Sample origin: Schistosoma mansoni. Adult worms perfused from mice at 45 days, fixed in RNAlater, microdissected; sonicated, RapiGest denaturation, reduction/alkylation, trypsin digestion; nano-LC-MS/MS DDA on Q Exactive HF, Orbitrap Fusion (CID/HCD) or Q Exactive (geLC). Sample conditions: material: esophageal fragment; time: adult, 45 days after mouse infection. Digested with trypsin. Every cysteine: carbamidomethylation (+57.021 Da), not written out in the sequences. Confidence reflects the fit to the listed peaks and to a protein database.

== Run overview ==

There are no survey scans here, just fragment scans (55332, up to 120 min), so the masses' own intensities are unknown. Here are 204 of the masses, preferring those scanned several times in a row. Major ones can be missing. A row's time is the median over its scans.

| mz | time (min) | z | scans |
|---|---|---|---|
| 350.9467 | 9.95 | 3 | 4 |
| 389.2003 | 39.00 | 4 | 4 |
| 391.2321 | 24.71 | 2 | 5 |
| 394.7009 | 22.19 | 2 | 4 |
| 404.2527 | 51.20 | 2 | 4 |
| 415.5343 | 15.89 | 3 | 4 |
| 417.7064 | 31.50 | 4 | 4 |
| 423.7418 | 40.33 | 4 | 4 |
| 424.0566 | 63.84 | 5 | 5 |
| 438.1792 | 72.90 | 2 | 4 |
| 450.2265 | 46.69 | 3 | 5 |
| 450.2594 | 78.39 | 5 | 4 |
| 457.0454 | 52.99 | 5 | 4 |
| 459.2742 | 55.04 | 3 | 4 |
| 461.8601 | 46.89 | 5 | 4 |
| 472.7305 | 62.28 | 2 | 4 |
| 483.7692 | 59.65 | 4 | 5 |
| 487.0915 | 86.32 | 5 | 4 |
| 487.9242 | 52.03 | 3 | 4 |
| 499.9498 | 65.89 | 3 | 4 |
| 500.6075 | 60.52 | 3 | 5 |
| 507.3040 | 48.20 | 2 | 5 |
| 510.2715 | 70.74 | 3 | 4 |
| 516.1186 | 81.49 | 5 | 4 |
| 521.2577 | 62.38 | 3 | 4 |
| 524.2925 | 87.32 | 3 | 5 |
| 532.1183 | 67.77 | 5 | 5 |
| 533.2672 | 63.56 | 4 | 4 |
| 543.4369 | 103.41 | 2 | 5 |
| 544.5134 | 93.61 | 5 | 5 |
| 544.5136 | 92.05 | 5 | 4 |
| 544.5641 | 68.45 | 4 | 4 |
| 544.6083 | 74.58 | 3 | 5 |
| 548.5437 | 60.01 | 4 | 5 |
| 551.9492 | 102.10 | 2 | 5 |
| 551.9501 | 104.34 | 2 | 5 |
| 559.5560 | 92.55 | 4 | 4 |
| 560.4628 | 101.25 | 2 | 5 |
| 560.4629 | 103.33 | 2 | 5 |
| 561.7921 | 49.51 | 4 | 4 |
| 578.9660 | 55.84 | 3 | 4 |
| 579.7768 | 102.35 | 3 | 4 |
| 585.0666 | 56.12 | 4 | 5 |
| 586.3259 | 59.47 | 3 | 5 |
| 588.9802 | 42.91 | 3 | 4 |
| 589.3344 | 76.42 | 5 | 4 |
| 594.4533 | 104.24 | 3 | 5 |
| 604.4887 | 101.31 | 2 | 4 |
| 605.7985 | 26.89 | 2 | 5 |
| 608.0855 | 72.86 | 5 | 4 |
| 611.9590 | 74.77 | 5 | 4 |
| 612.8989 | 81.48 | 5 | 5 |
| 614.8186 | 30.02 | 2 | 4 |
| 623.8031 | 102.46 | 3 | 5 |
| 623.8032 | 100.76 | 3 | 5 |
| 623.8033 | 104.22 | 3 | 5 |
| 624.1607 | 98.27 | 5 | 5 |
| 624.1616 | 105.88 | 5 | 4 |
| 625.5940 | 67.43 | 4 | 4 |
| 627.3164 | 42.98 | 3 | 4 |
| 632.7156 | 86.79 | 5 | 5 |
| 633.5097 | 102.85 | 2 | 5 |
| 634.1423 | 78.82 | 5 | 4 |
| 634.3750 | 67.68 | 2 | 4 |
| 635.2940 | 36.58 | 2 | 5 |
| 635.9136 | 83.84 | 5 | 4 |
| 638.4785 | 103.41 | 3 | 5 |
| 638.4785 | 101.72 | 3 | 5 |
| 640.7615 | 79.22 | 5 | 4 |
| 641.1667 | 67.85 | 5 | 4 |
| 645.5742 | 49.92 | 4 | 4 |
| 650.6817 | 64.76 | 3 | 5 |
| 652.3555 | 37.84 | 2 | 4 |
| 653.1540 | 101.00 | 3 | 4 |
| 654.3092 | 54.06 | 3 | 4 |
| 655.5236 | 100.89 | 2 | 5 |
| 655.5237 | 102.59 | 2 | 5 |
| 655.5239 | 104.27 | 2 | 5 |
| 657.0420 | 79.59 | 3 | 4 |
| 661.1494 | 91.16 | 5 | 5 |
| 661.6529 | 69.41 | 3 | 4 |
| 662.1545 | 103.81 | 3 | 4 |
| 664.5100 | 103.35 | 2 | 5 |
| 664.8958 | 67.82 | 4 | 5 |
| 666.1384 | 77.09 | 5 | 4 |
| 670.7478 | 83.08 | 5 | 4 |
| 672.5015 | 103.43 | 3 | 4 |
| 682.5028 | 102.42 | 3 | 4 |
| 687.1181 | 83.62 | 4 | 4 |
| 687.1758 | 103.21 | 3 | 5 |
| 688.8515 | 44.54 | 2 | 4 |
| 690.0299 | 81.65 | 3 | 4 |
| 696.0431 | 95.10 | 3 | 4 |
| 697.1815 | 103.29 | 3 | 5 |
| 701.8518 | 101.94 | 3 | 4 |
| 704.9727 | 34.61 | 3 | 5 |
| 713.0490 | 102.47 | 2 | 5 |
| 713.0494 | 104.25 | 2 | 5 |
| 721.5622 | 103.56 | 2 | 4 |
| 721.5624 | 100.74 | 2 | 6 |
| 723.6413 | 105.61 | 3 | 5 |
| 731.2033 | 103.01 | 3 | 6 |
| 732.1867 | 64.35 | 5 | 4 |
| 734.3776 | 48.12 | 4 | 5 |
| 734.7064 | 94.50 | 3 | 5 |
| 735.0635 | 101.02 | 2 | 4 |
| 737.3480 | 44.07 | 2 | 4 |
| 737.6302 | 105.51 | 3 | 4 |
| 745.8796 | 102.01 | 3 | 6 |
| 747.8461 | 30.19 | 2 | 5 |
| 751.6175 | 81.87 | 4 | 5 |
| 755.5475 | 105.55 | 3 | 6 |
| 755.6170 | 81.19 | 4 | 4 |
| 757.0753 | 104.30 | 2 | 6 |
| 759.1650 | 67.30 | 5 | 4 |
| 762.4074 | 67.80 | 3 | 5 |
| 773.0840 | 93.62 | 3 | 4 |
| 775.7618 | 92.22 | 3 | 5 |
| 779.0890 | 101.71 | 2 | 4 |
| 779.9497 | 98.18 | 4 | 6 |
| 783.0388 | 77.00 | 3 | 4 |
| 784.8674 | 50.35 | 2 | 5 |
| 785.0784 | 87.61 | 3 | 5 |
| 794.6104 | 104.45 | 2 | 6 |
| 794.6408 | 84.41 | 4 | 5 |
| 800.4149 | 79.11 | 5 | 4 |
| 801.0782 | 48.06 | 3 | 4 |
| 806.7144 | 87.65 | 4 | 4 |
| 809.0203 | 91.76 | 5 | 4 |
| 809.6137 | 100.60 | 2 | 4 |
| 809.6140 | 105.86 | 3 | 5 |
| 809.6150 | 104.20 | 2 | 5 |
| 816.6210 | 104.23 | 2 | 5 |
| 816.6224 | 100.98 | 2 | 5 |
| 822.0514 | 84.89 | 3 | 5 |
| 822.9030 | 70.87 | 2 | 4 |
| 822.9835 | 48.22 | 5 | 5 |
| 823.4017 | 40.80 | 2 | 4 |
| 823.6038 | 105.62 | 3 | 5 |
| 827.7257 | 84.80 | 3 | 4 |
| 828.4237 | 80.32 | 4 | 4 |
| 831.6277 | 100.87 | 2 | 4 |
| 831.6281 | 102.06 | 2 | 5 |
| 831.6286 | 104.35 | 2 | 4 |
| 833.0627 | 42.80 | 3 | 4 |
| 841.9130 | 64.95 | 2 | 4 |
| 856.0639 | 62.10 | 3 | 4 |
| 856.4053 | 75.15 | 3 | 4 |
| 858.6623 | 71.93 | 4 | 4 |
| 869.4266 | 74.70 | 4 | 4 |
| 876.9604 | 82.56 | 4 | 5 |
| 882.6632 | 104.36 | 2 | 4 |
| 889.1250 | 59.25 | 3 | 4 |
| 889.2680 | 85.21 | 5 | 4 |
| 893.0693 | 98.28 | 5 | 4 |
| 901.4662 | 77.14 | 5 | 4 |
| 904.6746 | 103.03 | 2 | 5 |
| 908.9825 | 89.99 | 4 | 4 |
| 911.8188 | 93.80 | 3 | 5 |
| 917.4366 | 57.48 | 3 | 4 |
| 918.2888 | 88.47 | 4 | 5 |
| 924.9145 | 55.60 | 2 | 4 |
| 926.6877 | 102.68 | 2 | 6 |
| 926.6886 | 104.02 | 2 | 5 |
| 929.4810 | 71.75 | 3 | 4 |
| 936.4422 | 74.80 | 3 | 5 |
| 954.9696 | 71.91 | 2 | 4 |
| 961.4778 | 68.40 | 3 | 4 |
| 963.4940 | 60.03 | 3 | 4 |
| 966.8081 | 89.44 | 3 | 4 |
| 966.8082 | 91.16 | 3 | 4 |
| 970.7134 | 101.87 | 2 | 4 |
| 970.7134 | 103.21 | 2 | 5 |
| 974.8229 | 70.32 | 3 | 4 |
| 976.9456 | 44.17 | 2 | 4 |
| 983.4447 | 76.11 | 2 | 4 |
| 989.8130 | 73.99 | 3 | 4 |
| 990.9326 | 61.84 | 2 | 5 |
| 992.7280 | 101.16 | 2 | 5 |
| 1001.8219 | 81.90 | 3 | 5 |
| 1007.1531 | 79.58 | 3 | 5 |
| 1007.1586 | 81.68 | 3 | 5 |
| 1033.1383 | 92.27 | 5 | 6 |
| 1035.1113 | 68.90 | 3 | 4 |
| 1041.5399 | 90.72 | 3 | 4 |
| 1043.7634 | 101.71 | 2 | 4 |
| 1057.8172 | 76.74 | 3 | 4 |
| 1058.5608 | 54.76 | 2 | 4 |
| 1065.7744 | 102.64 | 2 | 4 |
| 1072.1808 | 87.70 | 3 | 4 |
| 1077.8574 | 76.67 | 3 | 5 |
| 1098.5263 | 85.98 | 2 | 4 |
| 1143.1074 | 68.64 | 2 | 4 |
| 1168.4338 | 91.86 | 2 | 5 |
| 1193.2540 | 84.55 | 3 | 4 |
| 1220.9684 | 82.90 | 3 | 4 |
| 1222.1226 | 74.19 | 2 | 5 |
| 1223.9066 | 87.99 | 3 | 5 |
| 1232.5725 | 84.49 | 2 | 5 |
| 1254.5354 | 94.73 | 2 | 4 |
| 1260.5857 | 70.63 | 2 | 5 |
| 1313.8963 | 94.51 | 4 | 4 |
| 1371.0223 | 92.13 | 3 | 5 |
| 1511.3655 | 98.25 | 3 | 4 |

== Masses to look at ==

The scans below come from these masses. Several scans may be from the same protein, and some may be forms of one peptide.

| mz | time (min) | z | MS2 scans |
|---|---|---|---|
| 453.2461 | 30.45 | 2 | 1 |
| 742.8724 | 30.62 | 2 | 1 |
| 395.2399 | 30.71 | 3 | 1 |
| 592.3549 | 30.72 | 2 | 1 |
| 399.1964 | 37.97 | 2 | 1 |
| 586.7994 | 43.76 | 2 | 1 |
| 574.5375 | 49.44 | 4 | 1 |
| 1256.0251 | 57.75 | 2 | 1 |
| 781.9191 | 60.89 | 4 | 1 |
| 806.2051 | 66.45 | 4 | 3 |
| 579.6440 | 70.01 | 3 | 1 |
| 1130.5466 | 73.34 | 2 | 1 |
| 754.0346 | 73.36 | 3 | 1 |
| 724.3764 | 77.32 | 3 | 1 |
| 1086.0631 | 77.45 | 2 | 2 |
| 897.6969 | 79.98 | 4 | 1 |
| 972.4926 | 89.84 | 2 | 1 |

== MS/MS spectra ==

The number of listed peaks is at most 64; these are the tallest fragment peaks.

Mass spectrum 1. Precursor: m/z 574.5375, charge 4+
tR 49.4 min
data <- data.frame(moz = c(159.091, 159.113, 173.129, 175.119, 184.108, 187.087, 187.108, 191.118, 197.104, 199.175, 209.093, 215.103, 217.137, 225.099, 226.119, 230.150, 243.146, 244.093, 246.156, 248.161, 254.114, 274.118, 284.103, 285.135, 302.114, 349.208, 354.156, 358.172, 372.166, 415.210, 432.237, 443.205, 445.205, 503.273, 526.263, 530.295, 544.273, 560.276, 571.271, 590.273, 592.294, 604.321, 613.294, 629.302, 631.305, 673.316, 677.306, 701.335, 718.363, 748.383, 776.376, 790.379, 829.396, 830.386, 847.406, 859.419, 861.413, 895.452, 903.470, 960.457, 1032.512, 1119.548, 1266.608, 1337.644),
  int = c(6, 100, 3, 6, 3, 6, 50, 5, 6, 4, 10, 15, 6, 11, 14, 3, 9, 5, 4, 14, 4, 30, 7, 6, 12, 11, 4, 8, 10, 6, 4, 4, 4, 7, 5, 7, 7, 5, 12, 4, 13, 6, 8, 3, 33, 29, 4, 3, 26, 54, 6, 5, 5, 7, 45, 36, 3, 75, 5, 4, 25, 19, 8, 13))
Proposed sequence: SVNKDSIDVAFSHFGVNETTK
ID confidence: firm
Ion assignments: 159.113 a(2) | 187.108 b(2) | 197.104 int(SH-CO) | 215.103 int(DV) | 225.099 int(SH) | 230.150 y(2)-H2O | 243.146 int(NK) | 244.093 int(NE) | 248.161 y(2) | 285.135 int(HF) | 349.208 y(3) | 354.156 int(FSH-H2O) | 358.172 int(NKD) | 372.166 int(FSH) | 443.205 int(AFSH) | 445.205 int(NKDS) | 526.263 b(5)-H2O | 544.273 b(5) | 560.276 y(10)++ | 592.294 y(5) | 613.294 b(6)-H2O | 631.305 b(6) | 748.383 y(7) | 776.376 y(14)++ | 859.419 b(8) | 895.452 y(8) | 1032.512 y(9) | 1119.548 y(10) | 1266.608 y(11) | 1337.644 y(12)
Probable co-eluting peptide: DWENTAWAR [z=2] - 175.119 y(1) | 246.156 y(2) | 302.114 b(2) | 432.237 y(3) | 503.273 y(4) | 604.321 y(5) | 718.363 y(6) | 847.406 y(7)

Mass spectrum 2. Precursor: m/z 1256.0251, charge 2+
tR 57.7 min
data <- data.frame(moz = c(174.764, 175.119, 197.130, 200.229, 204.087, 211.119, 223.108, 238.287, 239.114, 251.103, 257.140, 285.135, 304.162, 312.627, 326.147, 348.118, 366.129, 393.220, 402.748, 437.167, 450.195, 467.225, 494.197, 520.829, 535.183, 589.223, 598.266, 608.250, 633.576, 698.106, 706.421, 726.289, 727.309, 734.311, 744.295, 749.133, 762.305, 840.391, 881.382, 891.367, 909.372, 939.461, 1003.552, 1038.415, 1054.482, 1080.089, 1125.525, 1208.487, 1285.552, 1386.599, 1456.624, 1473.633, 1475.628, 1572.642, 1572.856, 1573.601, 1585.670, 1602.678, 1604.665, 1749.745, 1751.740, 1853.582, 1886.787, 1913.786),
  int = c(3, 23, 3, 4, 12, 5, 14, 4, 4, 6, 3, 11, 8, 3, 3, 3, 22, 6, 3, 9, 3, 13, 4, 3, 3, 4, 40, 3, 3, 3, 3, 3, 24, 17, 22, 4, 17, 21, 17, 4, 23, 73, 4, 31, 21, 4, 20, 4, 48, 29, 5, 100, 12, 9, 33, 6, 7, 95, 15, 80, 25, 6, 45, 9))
Proposed sequence: SYDASTHFESTCADVLEMYER
ID confidence: firm
Ion assignments: 175.119 y(1) | 211.119 int(TH-CO) | 223.108 a(2) | 239.114 int(TH) | 251.103 b(2) | 257.140 int(HF-CO) | 285.135 int(HF) | 304.162 y(2) | 326.147 int(STH) | 348.118 b(3)-H2O | 366.129 b(3) | 437.167 b(4) | 450.195 y(3)-NH3 | 467.225 y(3) | 598.266 y(4) | 727.309 y(5) | 734.311 a(7) | 744.295 b(7)-H2O | 762.305 b(7) | 840.391 y(6) | 881.382 a(8) | 891.367 b(8)-H2O | 909.372 b(8) | 939.461 y(7) | 1038.415 b(9) | 1054.482 y(8) | 1125.525 y(9) | 1208.487 b(11)-H2O | 1285.552 y(10) | 1386.599 y(11) | 1473.633 y(12) | 1602.678 y(13) | 1749.745 y(14) | 1913.786 b(17)

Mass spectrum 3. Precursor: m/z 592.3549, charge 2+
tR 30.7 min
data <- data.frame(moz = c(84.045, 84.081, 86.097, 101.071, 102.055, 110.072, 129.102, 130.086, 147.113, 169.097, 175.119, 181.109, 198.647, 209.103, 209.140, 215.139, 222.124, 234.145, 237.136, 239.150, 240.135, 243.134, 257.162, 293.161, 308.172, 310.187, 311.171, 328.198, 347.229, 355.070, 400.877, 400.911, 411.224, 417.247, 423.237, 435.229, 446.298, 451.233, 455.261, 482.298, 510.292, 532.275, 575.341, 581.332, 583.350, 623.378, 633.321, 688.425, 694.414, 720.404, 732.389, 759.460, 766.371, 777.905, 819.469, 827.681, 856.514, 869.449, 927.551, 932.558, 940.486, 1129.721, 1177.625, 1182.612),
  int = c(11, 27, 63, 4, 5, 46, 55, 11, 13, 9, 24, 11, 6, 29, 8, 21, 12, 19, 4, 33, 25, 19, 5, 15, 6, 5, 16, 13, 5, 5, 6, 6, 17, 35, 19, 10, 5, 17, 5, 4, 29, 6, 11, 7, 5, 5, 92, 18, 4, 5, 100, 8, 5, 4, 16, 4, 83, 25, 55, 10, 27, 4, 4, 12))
Proposed sequence: QKAPAIEVISK
ID confidence: firm
Ion assignments: 84.045 imm E-H2O | 84.081 imm K-NH3 | 86.097 imm L/I | 101.071 a(1) | 102.055 imm E | 129.102 y(1)-H2O | 130.086 y(1)-NH3 | 147.113 y(1) | 234.145 y(2) | 239.150 b(2)-H2O | 240.135 b(2)-NH3 | 257.162 b(2) | 310.187 b(3)-H2O | 311.171 b(3)-NH3 | 328.198 b(3) | 347.229 y(3) | 411.224 int(PAIE) | 446.298 y(4) | 510.292 int(PAIEV) | 575.341 y(5) | 583.350 parent-H2O++ | 623.378 int(PAIEVI) | 688.425 y(6) | 720.404 b(7)-H2O | 759.460 y(7) | 819.469 b(8)-H2O | 856.514 y(8) | 927.551 y(9) | 932.558 b(9)-H2O

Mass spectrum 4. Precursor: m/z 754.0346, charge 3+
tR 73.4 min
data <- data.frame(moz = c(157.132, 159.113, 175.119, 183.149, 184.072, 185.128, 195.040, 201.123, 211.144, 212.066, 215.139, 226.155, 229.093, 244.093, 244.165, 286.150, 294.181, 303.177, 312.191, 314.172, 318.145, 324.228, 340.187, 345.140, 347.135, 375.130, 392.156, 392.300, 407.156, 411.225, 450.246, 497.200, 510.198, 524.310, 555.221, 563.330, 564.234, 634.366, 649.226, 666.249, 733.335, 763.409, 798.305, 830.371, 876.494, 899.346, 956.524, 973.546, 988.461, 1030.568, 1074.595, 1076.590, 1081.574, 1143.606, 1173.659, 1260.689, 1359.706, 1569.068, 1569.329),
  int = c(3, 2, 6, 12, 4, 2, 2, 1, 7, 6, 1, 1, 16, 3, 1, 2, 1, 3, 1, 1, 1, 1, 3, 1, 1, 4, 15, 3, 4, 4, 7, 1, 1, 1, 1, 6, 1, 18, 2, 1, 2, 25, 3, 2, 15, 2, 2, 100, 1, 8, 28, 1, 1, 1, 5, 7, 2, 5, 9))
Proposed sequence: NNYYGADTTSVTPLEALFQR
ID confidence: firm
Ion assignments: 157.132 int(AL-CO) | 175.119 y(1) | 183.149 int(PL-CO) | 185.128 int(AL) | 201.123 int(VT) | 211.144 int(PL) | 212.066 b(2)-NH3 | 229.093 b(2) | 244.093 int(GAD) | 286.150 y(2)-NH3 | 294.181 int(TPL-H2O) | 303.177 y(2) | 312.191 int(TPL) | 314.172 int(LEA) | 340.187 int(PLE) | 345.140 int(GADT) | 375.130 b(3)-NH3 | 392.156 b(3) | 407.156 int(YGAD) | 411.225 int(PLEA) | 450.246 y(3) | 524.310 int(PLEAL) | 555.221 b(4) | 563.330 y(4) | 634.366 y(5) | 666.249 b(6)-NH3 | 763.409 y(6) | 798.305 b(7) | 876.494 y(7) | 899.346 b(8) | 956.524 y(8)-NH3 | 973.546 y(8) | 1074.595 y(9) | 1173.659 y(10) | 1260.689 y(11)

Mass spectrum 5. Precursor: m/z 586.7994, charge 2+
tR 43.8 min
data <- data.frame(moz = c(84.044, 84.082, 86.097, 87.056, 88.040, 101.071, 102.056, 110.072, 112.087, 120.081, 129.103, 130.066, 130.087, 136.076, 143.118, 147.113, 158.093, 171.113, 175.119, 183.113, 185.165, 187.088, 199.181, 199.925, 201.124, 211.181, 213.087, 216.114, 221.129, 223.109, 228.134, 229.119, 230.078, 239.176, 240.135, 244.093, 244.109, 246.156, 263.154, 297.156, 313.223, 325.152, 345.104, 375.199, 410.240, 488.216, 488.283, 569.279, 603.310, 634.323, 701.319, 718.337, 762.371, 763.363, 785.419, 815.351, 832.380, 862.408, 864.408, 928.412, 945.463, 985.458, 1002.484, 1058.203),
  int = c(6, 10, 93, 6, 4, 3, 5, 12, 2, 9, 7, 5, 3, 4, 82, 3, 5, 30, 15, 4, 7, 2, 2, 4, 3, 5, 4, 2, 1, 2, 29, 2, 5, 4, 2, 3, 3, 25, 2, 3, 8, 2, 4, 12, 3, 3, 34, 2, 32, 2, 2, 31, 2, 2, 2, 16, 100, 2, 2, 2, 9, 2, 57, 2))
Proposed sequence: GLGLNDDLEAR
ID confidence: firm
Ion assignments: 84.044 imm E-H2O | 86.097 imm L/I | 87.056 imm N | 88.040 imm D | 102.056 imm E | 112.087 imm R-NH3 | 143.118 a(2) | 158.093 y(1)-NH3 | 171.113 b(2) | 175.119 y(1) | 201.124 int(DL-CO) | 228.134 b(3) | 229.119 int(DL) | 230.078 int(ND) | 246.156 y(2) | 345.104 int(NDD) | 375.199 y(3) | 488.283 y(4) | 603.310 y(5) | 718.337 y(6) | 815.351 y(7)-NH3 | 832.380 y(7) | 945.463 y(8) | 985.458 y(9)-NH3 | 1002.484 y(9)

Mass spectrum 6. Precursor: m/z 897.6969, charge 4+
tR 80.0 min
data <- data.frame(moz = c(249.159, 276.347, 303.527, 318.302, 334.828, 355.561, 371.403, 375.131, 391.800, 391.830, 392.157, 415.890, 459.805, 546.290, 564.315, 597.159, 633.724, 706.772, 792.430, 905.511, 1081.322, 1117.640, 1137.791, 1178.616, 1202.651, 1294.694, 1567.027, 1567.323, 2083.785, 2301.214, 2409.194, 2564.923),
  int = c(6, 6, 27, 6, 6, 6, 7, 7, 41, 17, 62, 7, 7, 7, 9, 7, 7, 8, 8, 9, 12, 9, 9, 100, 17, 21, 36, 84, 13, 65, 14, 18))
Proposed sequence: NNYYGADTTSVTPLEALFQRFHVNASLQAFGR
ID confidence: tentative
Ion assignments: 375.131 b(3)-NH3 | 392.157 b(3) | 1294.694 y(23)++ | 2301.214 y(20)

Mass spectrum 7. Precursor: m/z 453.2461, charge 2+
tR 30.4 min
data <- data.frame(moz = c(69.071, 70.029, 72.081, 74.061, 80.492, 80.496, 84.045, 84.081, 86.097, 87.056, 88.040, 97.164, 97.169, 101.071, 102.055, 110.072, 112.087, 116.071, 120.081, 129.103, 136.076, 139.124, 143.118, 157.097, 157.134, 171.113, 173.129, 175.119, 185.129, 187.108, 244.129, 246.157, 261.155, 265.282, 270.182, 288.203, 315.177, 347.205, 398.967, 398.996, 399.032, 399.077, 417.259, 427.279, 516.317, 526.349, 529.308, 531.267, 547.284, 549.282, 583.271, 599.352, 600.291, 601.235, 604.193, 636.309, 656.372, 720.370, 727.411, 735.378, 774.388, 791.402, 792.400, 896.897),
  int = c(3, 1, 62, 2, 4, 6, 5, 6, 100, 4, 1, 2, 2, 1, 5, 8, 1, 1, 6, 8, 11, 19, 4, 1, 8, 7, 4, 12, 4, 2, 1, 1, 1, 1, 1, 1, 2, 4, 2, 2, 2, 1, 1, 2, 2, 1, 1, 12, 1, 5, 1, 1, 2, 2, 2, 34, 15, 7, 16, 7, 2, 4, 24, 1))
Proposed sequence: IGMQTSLR
ID confidence: tentative
Ion assignments: 74.061 imm T | 84.045 imm Q-NH3 | 86.097 imm L/I | 101.071 imm Q | 112.087 imm R-NH3 | 143.118 a(2) | 171.113 b(2) | 175.119 y(1) | 288.203 y(2) | 531.267 b(5) | 600.291 b(6)-H2O | 735.378 y(6) | 774.388 y(7)-H2O | 792.400 y(7)

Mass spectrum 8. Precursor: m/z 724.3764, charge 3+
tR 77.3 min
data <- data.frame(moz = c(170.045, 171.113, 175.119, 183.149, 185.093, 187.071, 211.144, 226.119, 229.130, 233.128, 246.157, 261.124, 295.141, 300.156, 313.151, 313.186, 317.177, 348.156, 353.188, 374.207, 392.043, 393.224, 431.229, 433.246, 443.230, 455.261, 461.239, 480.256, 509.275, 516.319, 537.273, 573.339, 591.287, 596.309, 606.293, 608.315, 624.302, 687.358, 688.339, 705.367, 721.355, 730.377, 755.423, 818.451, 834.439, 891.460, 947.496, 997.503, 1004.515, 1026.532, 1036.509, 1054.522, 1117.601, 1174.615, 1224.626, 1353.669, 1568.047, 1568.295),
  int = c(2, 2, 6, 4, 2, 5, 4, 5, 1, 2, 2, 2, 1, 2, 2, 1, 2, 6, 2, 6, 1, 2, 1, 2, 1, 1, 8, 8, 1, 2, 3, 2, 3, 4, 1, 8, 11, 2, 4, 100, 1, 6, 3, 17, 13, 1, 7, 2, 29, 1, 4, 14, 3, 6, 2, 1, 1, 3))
Proposed sequence: SPYLYPLYGLGELPQSFAR
ID confidence: firm
Ion assignments: 171.113 int(GL) | 175.119 y(1) | 183.149 int(PL-CO) | 185.093 b(2) | 187.071 int(GE) | 211.144 int(PL) | 226.119 int(PQ) | 229.130 y(2)-NH3 | 233.128 int(PY-CO) | 246.157 y(2) | 261.124 int(PY) | 295.141 int(PQS-H2O) | 300.156 int(LGE) | 313.151 int(PQS) | 348.156 b(3) | 353.188 y(6)++ | 374.207 int(PYL) | 393.224 y(3) | 431.229 int(PLYG) | 433.246 a(4) | 443.230 b(4)-H2O | 461.239 b(4) | 480.256 y(4) | 537.273 int(PYLY) | 591.287 y(5)-NH3 | 596.309 a(5) | 606.293 b(5)-H2O | 608.315 y(5) | 624.302 b(5) | 687.358 y(6)-H2O | 688.339 y(6)-NH3 | 705.367 y(6) | 721.355 b(6) | 818.451 y(7) | 834.439 b(7) | 947.496 y(8) | 997.503 b(8) | 1004.515 y(9) | 1026.532 a(9) | 1036.509 b(9)-H2O | 1054.522 b(9) | 1117.601 y(10) | 1174.615 y(11) | 1224.626 b(11) | 1353.669 b(12)

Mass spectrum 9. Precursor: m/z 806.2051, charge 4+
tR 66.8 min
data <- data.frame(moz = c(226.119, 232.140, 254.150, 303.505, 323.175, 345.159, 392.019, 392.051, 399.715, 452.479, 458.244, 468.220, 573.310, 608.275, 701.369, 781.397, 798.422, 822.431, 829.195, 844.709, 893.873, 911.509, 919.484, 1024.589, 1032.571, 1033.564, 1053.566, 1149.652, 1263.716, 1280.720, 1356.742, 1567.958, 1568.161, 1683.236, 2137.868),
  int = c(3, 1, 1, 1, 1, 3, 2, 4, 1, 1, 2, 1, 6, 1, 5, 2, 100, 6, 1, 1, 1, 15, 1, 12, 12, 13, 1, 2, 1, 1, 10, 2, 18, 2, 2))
Proposed sequence: AICILNHPIPNIKNALSSQIIIPQNQVGR
ID confidence: good
Ion assignments: 226.119 int(PQ) | 232.140 y(2) | 345.159 b(3) | 399.715 y(7)++ | 458.244 b(4) | 468.220 int(PQNQ) | 573.310 y(5) | 701.369 y(6) | 781.397 y(7)-NH3 | 798.422 y(7) | 822.431 b(7) | 911.509 y(8) | 919.484 b(8) | 1024.589 y(9) | 1032.571 b(9) | 1356.742 b(12)

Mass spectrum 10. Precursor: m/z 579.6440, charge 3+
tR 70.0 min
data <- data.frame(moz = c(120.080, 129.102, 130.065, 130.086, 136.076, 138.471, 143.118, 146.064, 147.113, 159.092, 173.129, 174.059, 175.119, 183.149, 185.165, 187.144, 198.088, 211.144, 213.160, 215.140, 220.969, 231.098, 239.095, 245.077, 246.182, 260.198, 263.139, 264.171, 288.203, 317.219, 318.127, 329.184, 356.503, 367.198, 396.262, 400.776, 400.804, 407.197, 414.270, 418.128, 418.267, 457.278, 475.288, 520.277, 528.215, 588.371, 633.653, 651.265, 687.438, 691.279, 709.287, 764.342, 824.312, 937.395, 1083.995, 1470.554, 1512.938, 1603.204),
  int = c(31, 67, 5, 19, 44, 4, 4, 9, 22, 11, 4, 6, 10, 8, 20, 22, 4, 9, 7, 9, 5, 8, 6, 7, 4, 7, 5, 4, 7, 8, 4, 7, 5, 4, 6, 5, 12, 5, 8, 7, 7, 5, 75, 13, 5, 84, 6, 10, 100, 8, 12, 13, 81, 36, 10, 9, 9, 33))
Proposed sequence: (ac)-MDEKYDIIVLGTGLK
ID confidence: firm
Ion assignments: 129.102 y(1)-H2O | 130.086 y(1)-NH3 | 136.076 imm Y | 146.064 a(1) | 147.113 y(1) | 174.059 b(1) | 185.165 int(IV-CO) | 213.160 int(IV) | 245.077 int(DE) | 260.198 y(2) | 317.219 y(3) | 329.184 int(LGTG) | 418.128 b(3) | 418.267 y(4) | 457.278 y(5)-H2O | 475.288 y(5) | 520.277 int(KYDI) | 528.215 b(4)-H2O | 588.371 y(6) | 687.438 y(7) | 691.279 b(5)-H2O | 709.287 b(5) | 824.312 b(6) | 937.395 b(7)

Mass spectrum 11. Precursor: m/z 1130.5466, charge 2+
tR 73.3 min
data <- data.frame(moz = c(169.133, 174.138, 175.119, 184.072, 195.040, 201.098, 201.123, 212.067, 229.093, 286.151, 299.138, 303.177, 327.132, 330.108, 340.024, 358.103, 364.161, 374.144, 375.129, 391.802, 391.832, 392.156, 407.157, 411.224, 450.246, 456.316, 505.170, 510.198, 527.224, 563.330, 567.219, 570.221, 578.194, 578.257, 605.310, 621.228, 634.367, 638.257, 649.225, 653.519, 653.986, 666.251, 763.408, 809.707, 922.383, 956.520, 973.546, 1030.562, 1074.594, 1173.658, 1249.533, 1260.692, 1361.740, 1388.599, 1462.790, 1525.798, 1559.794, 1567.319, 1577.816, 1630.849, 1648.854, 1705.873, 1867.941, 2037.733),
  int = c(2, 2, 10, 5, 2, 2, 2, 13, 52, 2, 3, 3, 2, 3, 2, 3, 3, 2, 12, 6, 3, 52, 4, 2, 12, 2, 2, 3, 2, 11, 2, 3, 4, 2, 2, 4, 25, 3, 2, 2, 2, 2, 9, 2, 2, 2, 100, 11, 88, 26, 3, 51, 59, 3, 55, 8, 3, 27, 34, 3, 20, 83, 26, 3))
Same neutral mass as scan 4, at another charge and at about the same time. Recurring here: scan 4's y(3), y(4), y(5), y(6), y(8), y(9), y(10) and y(11).
Proposed sequence: NNYYGADTTSVTPLEALFQR
ID confidence: firm
Ion assignments: 175.119 y(1) | 201.098 a(2) | 201.123 int(VT) | 212.067 b(2)-NH3 | 229.093 b(2) | 286.151 y(2)-NH3 | 299.138 int(YY-CO) | 303.177 y(2) | 327.132 int(YY) | 364.161 a(3) | 374.144 b(3)-H2O | 375.129 b(3)-NH3 | 392.156 b(3) | 407.157 int(YGAD) | 411.224 int(PLEA) | 450.246 y(3) | 563.330 y(4) | 634.367 y(5) | 666.251 b(6)-NH3 | 763.408 y(6) | 956.520 y(8)-NH3 | 973.546 y(8) | 1074.594 y(9) | 1173.658 y(10) | 1260.692 y(11) | 1361.740 y(12) | 1462.790 y(13) | 1559.794 y(14)-H2O | 1577.816 y(14) | 1630.849 y(15)-H2O | 1648.854 y(15) | 1705.873 y(16)

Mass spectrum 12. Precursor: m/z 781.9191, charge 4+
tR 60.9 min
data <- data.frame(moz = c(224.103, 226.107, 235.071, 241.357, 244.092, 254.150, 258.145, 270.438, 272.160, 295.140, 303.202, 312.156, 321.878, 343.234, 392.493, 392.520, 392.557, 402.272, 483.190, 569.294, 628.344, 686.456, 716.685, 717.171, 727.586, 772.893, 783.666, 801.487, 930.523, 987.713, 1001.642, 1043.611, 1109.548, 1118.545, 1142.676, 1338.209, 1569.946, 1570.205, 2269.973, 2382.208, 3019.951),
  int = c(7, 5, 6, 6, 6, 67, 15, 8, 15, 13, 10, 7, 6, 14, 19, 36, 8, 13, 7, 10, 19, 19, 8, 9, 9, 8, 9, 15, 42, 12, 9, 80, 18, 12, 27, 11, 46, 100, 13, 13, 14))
Proposed sequence: LSAVYGGTYM(ox)LEKPVDEIVIEDGKVVGVK
ID confidence: good
Ion assignments: 254.150 b(3)-H2O | 258.145 int(SAV) | 272.160 b(3) | 303.202 y(3) | 312.156 int(PVD) | 402.272 y(4) | 686.456 y(7) | 801.487 y(8) | 930.523 y(9) | 1043.611 y(10) | 1142.676 y(11)

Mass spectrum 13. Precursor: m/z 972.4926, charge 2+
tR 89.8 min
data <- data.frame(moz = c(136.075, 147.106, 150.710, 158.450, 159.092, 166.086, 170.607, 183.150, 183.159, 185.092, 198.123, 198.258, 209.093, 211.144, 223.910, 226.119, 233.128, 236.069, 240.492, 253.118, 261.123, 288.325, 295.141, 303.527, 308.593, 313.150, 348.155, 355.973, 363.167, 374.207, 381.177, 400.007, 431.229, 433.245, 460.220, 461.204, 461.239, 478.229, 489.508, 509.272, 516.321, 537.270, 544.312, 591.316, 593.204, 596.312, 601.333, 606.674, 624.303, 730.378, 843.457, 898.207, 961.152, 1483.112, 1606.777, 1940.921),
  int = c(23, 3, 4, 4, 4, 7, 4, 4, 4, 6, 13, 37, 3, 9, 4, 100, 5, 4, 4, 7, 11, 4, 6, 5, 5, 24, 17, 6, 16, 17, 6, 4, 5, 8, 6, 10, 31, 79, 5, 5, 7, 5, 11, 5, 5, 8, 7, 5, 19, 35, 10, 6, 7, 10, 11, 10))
Against scan 8, the neutral mass is about 227.14 Da lighter. Shared peaks include scan 8's b(2), b(3), b(4) and b(5). Shifted by that mass: scan 8's y(3) to 166.086 (y(1) here), y(4) to 253.118 (y(2) here), y(5) to 381.177 (y(3) here), y(6) to 478.229 (y(4) here), y(7) to 591.316 (y(5) here).
Proposed sequence: SPYLYPLYGLGELPQSF
ID confidence: firm
Ion assignments: 136.075 imm Y | 166.086 y(1) | 185.092 b(2) | 253.118 y(2) | 295.141 int(PQS-H2O) | 313.150 int(PQS) | 348.155 b(3) | 363.167 y(3)-H2O | 374.207 int(PYL) | 381.177 y(3) | 431.229 int(PLYG) | 433.245 a(4) | 460.220 y(4)-H2O | 461.204 y(4)-NH3 | 461.239 b(4) | 478.229 y(4) | 537.270 int(PYLY) | 544.312 int(PLYGL) | 591.316 y(5) | 596.312 a(5) | 601.333 int(PLYGLG) | 624.303 b(5)

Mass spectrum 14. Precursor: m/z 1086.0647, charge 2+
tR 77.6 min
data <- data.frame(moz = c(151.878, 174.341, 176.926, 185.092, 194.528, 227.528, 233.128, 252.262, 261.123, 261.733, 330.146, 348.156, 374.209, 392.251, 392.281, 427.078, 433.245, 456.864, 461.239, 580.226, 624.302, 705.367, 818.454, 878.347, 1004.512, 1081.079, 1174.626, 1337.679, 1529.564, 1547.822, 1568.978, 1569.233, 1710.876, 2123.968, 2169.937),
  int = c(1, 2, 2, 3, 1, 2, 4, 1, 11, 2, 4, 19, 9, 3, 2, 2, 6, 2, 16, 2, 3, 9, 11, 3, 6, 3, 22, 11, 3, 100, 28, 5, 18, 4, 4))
The same neutral mass as scan 8, in a different charge state and at about the same time. The peaks in common include that scan's b(2), b(3), b(4), b(5), y(6), y(7), y(9) and y(11).
Proposed sequence: SPYLYPLYGLGELPQSFAR
ID confidence: firm
Ion assignments: 185.092 b(2) | 233.128 int(PY-CO) | 261.123 int(PY) | 330.146 b(3)-H2O | 348.156 b(3) | 374.209 int(PYL) | 433.245 a(4) | 461.239 b(4) | 624.302 b(5) | 705.367 y(6) | 818.454 y(7) | 1004.512 y(9) | 1174.626 y(11) | 1337.679 y(12) | 1547.822 y(14) | 1710.876 y(15)

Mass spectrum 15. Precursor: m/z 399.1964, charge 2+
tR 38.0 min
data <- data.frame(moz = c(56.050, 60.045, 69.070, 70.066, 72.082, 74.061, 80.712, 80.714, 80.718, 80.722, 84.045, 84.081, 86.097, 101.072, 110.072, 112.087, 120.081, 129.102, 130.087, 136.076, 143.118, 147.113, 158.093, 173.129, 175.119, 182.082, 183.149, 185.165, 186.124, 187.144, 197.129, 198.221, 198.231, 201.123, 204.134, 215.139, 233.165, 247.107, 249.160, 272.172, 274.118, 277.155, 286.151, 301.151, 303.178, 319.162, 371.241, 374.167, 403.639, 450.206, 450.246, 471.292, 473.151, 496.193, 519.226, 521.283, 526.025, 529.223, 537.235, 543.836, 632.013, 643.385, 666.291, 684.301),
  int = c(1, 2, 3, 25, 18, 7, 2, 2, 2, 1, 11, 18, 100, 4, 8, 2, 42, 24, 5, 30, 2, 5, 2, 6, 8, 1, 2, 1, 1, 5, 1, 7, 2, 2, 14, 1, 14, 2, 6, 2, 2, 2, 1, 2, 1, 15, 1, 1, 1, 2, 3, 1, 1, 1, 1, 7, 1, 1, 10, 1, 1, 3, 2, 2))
Proposed sequence: FLM(ox)ADGK
ID confidence: good
Ion assignments: 84.081 imm K-NH3 | 86.097 imm L/I | 120.081 imm F | 129.102 y(1)-H2O | 130.087 y(1)-NH3 | 147.113 y(1) | 186.124 y(2)-H2O | 204.134 y(2) | 233.165 a(2) | 301.151 y(3)-H2O | 319.162 y(3) | 519.226 y(5)-H2O | 537.235 y(5)

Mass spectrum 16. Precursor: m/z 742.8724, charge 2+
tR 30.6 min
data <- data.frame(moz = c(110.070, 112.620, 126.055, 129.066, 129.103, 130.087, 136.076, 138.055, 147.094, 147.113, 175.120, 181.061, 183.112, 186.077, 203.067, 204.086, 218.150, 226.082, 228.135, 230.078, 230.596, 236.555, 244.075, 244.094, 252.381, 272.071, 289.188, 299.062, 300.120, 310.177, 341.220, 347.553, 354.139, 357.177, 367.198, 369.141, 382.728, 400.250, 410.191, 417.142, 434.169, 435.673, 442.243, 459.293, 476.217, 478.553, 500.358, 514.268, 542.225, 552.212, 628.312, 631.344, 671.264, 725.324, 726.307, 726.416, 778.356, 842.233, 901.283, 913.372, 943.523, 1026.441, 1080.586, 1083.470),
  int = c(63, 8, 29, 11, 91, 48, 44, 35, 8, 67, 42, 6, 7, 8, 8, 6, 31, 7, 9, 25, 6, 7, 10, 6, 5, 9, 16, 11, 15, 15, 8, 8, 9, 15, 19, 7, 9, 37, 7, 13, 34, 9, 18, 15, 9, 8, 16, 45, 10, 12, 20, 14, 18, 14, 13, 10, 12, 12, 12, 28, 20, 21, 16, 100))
Proposed sequence: (ac)-SSTSHEQNLGLAAK
ID confidence: firm
Ion assignments: 110.070 imm H | 129.103 y(1)-H2O | 130.087 y(1)-NH3 | 147.113 y(1) | 218.150 y(2) | 289.188 y(3) | 300.120 b(3)-H2O | 354.139 int(SHE) | 459.293 y(5) | 542.225 b(5) | 671.264 b(6) | 913.372 b(8) | 943.523 y(9) | 1026.441 b(9) | 1080.586 y(10) | 1083.470 b(10)

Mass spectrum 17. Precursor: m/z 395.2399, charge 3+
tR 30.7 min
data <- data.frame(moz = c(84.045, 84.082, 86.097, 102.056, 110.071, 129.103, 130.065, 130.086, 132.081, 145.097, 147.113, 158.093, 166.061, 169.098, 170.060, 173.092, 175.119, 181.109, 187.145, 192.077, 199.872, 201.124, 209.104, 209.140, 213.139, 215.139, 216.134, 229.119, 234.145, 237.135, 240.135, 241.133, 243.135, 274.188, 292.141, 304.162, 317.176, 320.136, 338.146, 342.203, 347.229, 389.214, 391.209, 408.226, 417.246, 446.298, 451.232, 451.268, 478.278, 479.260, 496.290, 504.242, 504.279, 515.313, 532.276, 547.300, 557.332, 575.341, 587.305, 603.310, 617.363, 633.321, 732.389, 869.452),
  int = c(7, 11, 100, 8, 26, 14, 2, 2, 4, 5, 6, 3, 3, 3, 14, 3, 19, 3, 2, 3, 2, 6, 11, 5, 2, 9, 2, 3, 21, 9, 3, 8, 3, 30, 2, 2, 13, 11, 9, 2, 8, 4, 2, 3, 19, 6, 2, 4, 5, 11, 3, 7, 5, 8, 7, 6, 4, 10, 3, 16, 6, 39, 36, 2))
The same neutral mass as scan 3, in a different charge state and at about the same time. Shared peaks include that scan's y(1), y(2), y(3), y(4) and y(5).
Proposed sequence: QKAPAIEVISK
ID confidence: firm
Ion assignments: 84.045 imm E-H2O | 84.082 imm K-NH3 | 86.097 imm L/I | 102.056 imm E | 129.103 y(1)-H2O | 130.086 y(1)-NH3 | 147.113 y(1) | 215.139 y(4)-NH3++ | 216.134 y(2)-H2O | 234.145 y(2) | 240.135 b(2)-NH3 | 342.203 int(IEV) | 347.229 y(3) | 408.226 b(4)-NH3 | 446.298 y(4) | 478.278 b(5)-H2O | 479.260 b(5)-NH3 | 496.290 b(5) | 557.332 y(5)-H2O | 575.341 y(5)
Probable co-eluting peptide: LEAHVTDLER [z=3] - 175.119 y(1) | 243.135 b(2) | 304.162 y(2) | 417.246 y(3) | 451.232 b(4) | 532.276 y(4) | 633.321 y(5) | 732.389 y(6) | 869.452 y(7)

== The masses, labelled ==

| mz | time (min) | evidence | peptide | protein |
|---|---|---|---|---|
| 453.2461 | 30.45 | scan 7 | IGMQTSLR (uncertain) | RuvB-like helicase (A0A3Q0KM13), if the peptide is right |
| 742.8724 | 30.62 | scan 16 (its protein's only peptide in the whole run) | (ac)-SSTSHEQNLGLAAK | Arrestin_N domain-containing protein (A0A3Q0KP64) (rests on one peptide) |
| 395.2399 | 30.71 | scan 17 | QKAPAIEVISK | Rab GDP dissociation inhibitor (G4VC25) |
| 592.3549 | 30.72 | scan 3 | QKAPAIEVISK | Rab GDP dissociation inhibitor (G4VC25) |
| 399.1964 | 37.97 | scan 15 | FLM(ox)ADGK | Rab GDP dissociation inhibitor (G4VC25) |
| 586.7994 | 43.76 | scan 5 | GLGLNDDLEAR | RuvB-like helicase (A0A3Q0KM13) |
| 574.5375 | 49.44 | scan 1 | SVNKDSIDVAFSHFGVNETTK | Rab GDP dissociation inhibitor (G4VC25) |
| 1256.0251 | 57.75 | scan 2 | SYDASTHFESTCADVLEMYER | Rab GDP dissociation inhibitor (G4VC25) |
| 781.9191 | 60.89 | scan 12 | LSAVYGGTYM(ox)LEKPVDEIVIEDGKVVGVK | Rab GDP dissociation inhibitor (G4VC25) |
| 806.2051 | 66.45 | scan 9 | AICILNHPIPNIKNALSSQIIIPQNQVGR | Rab GDP dissociation inhibitor (G4VC25) |
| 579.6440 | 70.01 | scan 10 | (ac)-MDEKYDIIVLGTGLK | Rab GDP dissociation inhibitor (G4VC25) |
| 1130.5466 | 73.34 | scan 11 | NNYYGADTTSVTPLEALFQR | Rab GDP dissociation inhibitor (G4VC25) |
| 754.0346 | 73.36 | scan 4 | NNYYGADTTSVTPLEALFQR | Rab GDP dissociation inhibitor (G4VC25) |
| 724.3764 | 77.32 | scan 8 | SPYLYPLYGLGELPQSFAR | Rab GDP dissociation inhibitor (G4VC25) |
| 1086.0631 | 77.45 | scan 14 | SPYLYPLYGLGELPQSFAR | Rab GDP dissociation inhibitor (G4VC25) |
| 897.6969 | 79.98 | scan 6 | NNYYGADTTSVTPLEALFQRFHVNASLQAFGR (uncertain) | Rab GDP dissociation inhibitor (G4VC25), if the peptide is right |
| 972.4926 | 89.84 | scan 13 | SPYLYPLYGLGELPQSF | Rab GDP dissociation inhibitor (G4VC25) |

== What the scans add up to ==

- Scans 1, 2, 3, 4, 8, 9, 10, 11, 12, 13, 14, 15 and 17: 10 peptides of Rab GDP dissociation inhibitor (G4VC25). These scans cover residues 1-15, 36-55, 79-85, 166-186, 203-213, 227-274, 305-333 and 408-428 of its 447 residues. Scan 6 may belong here too.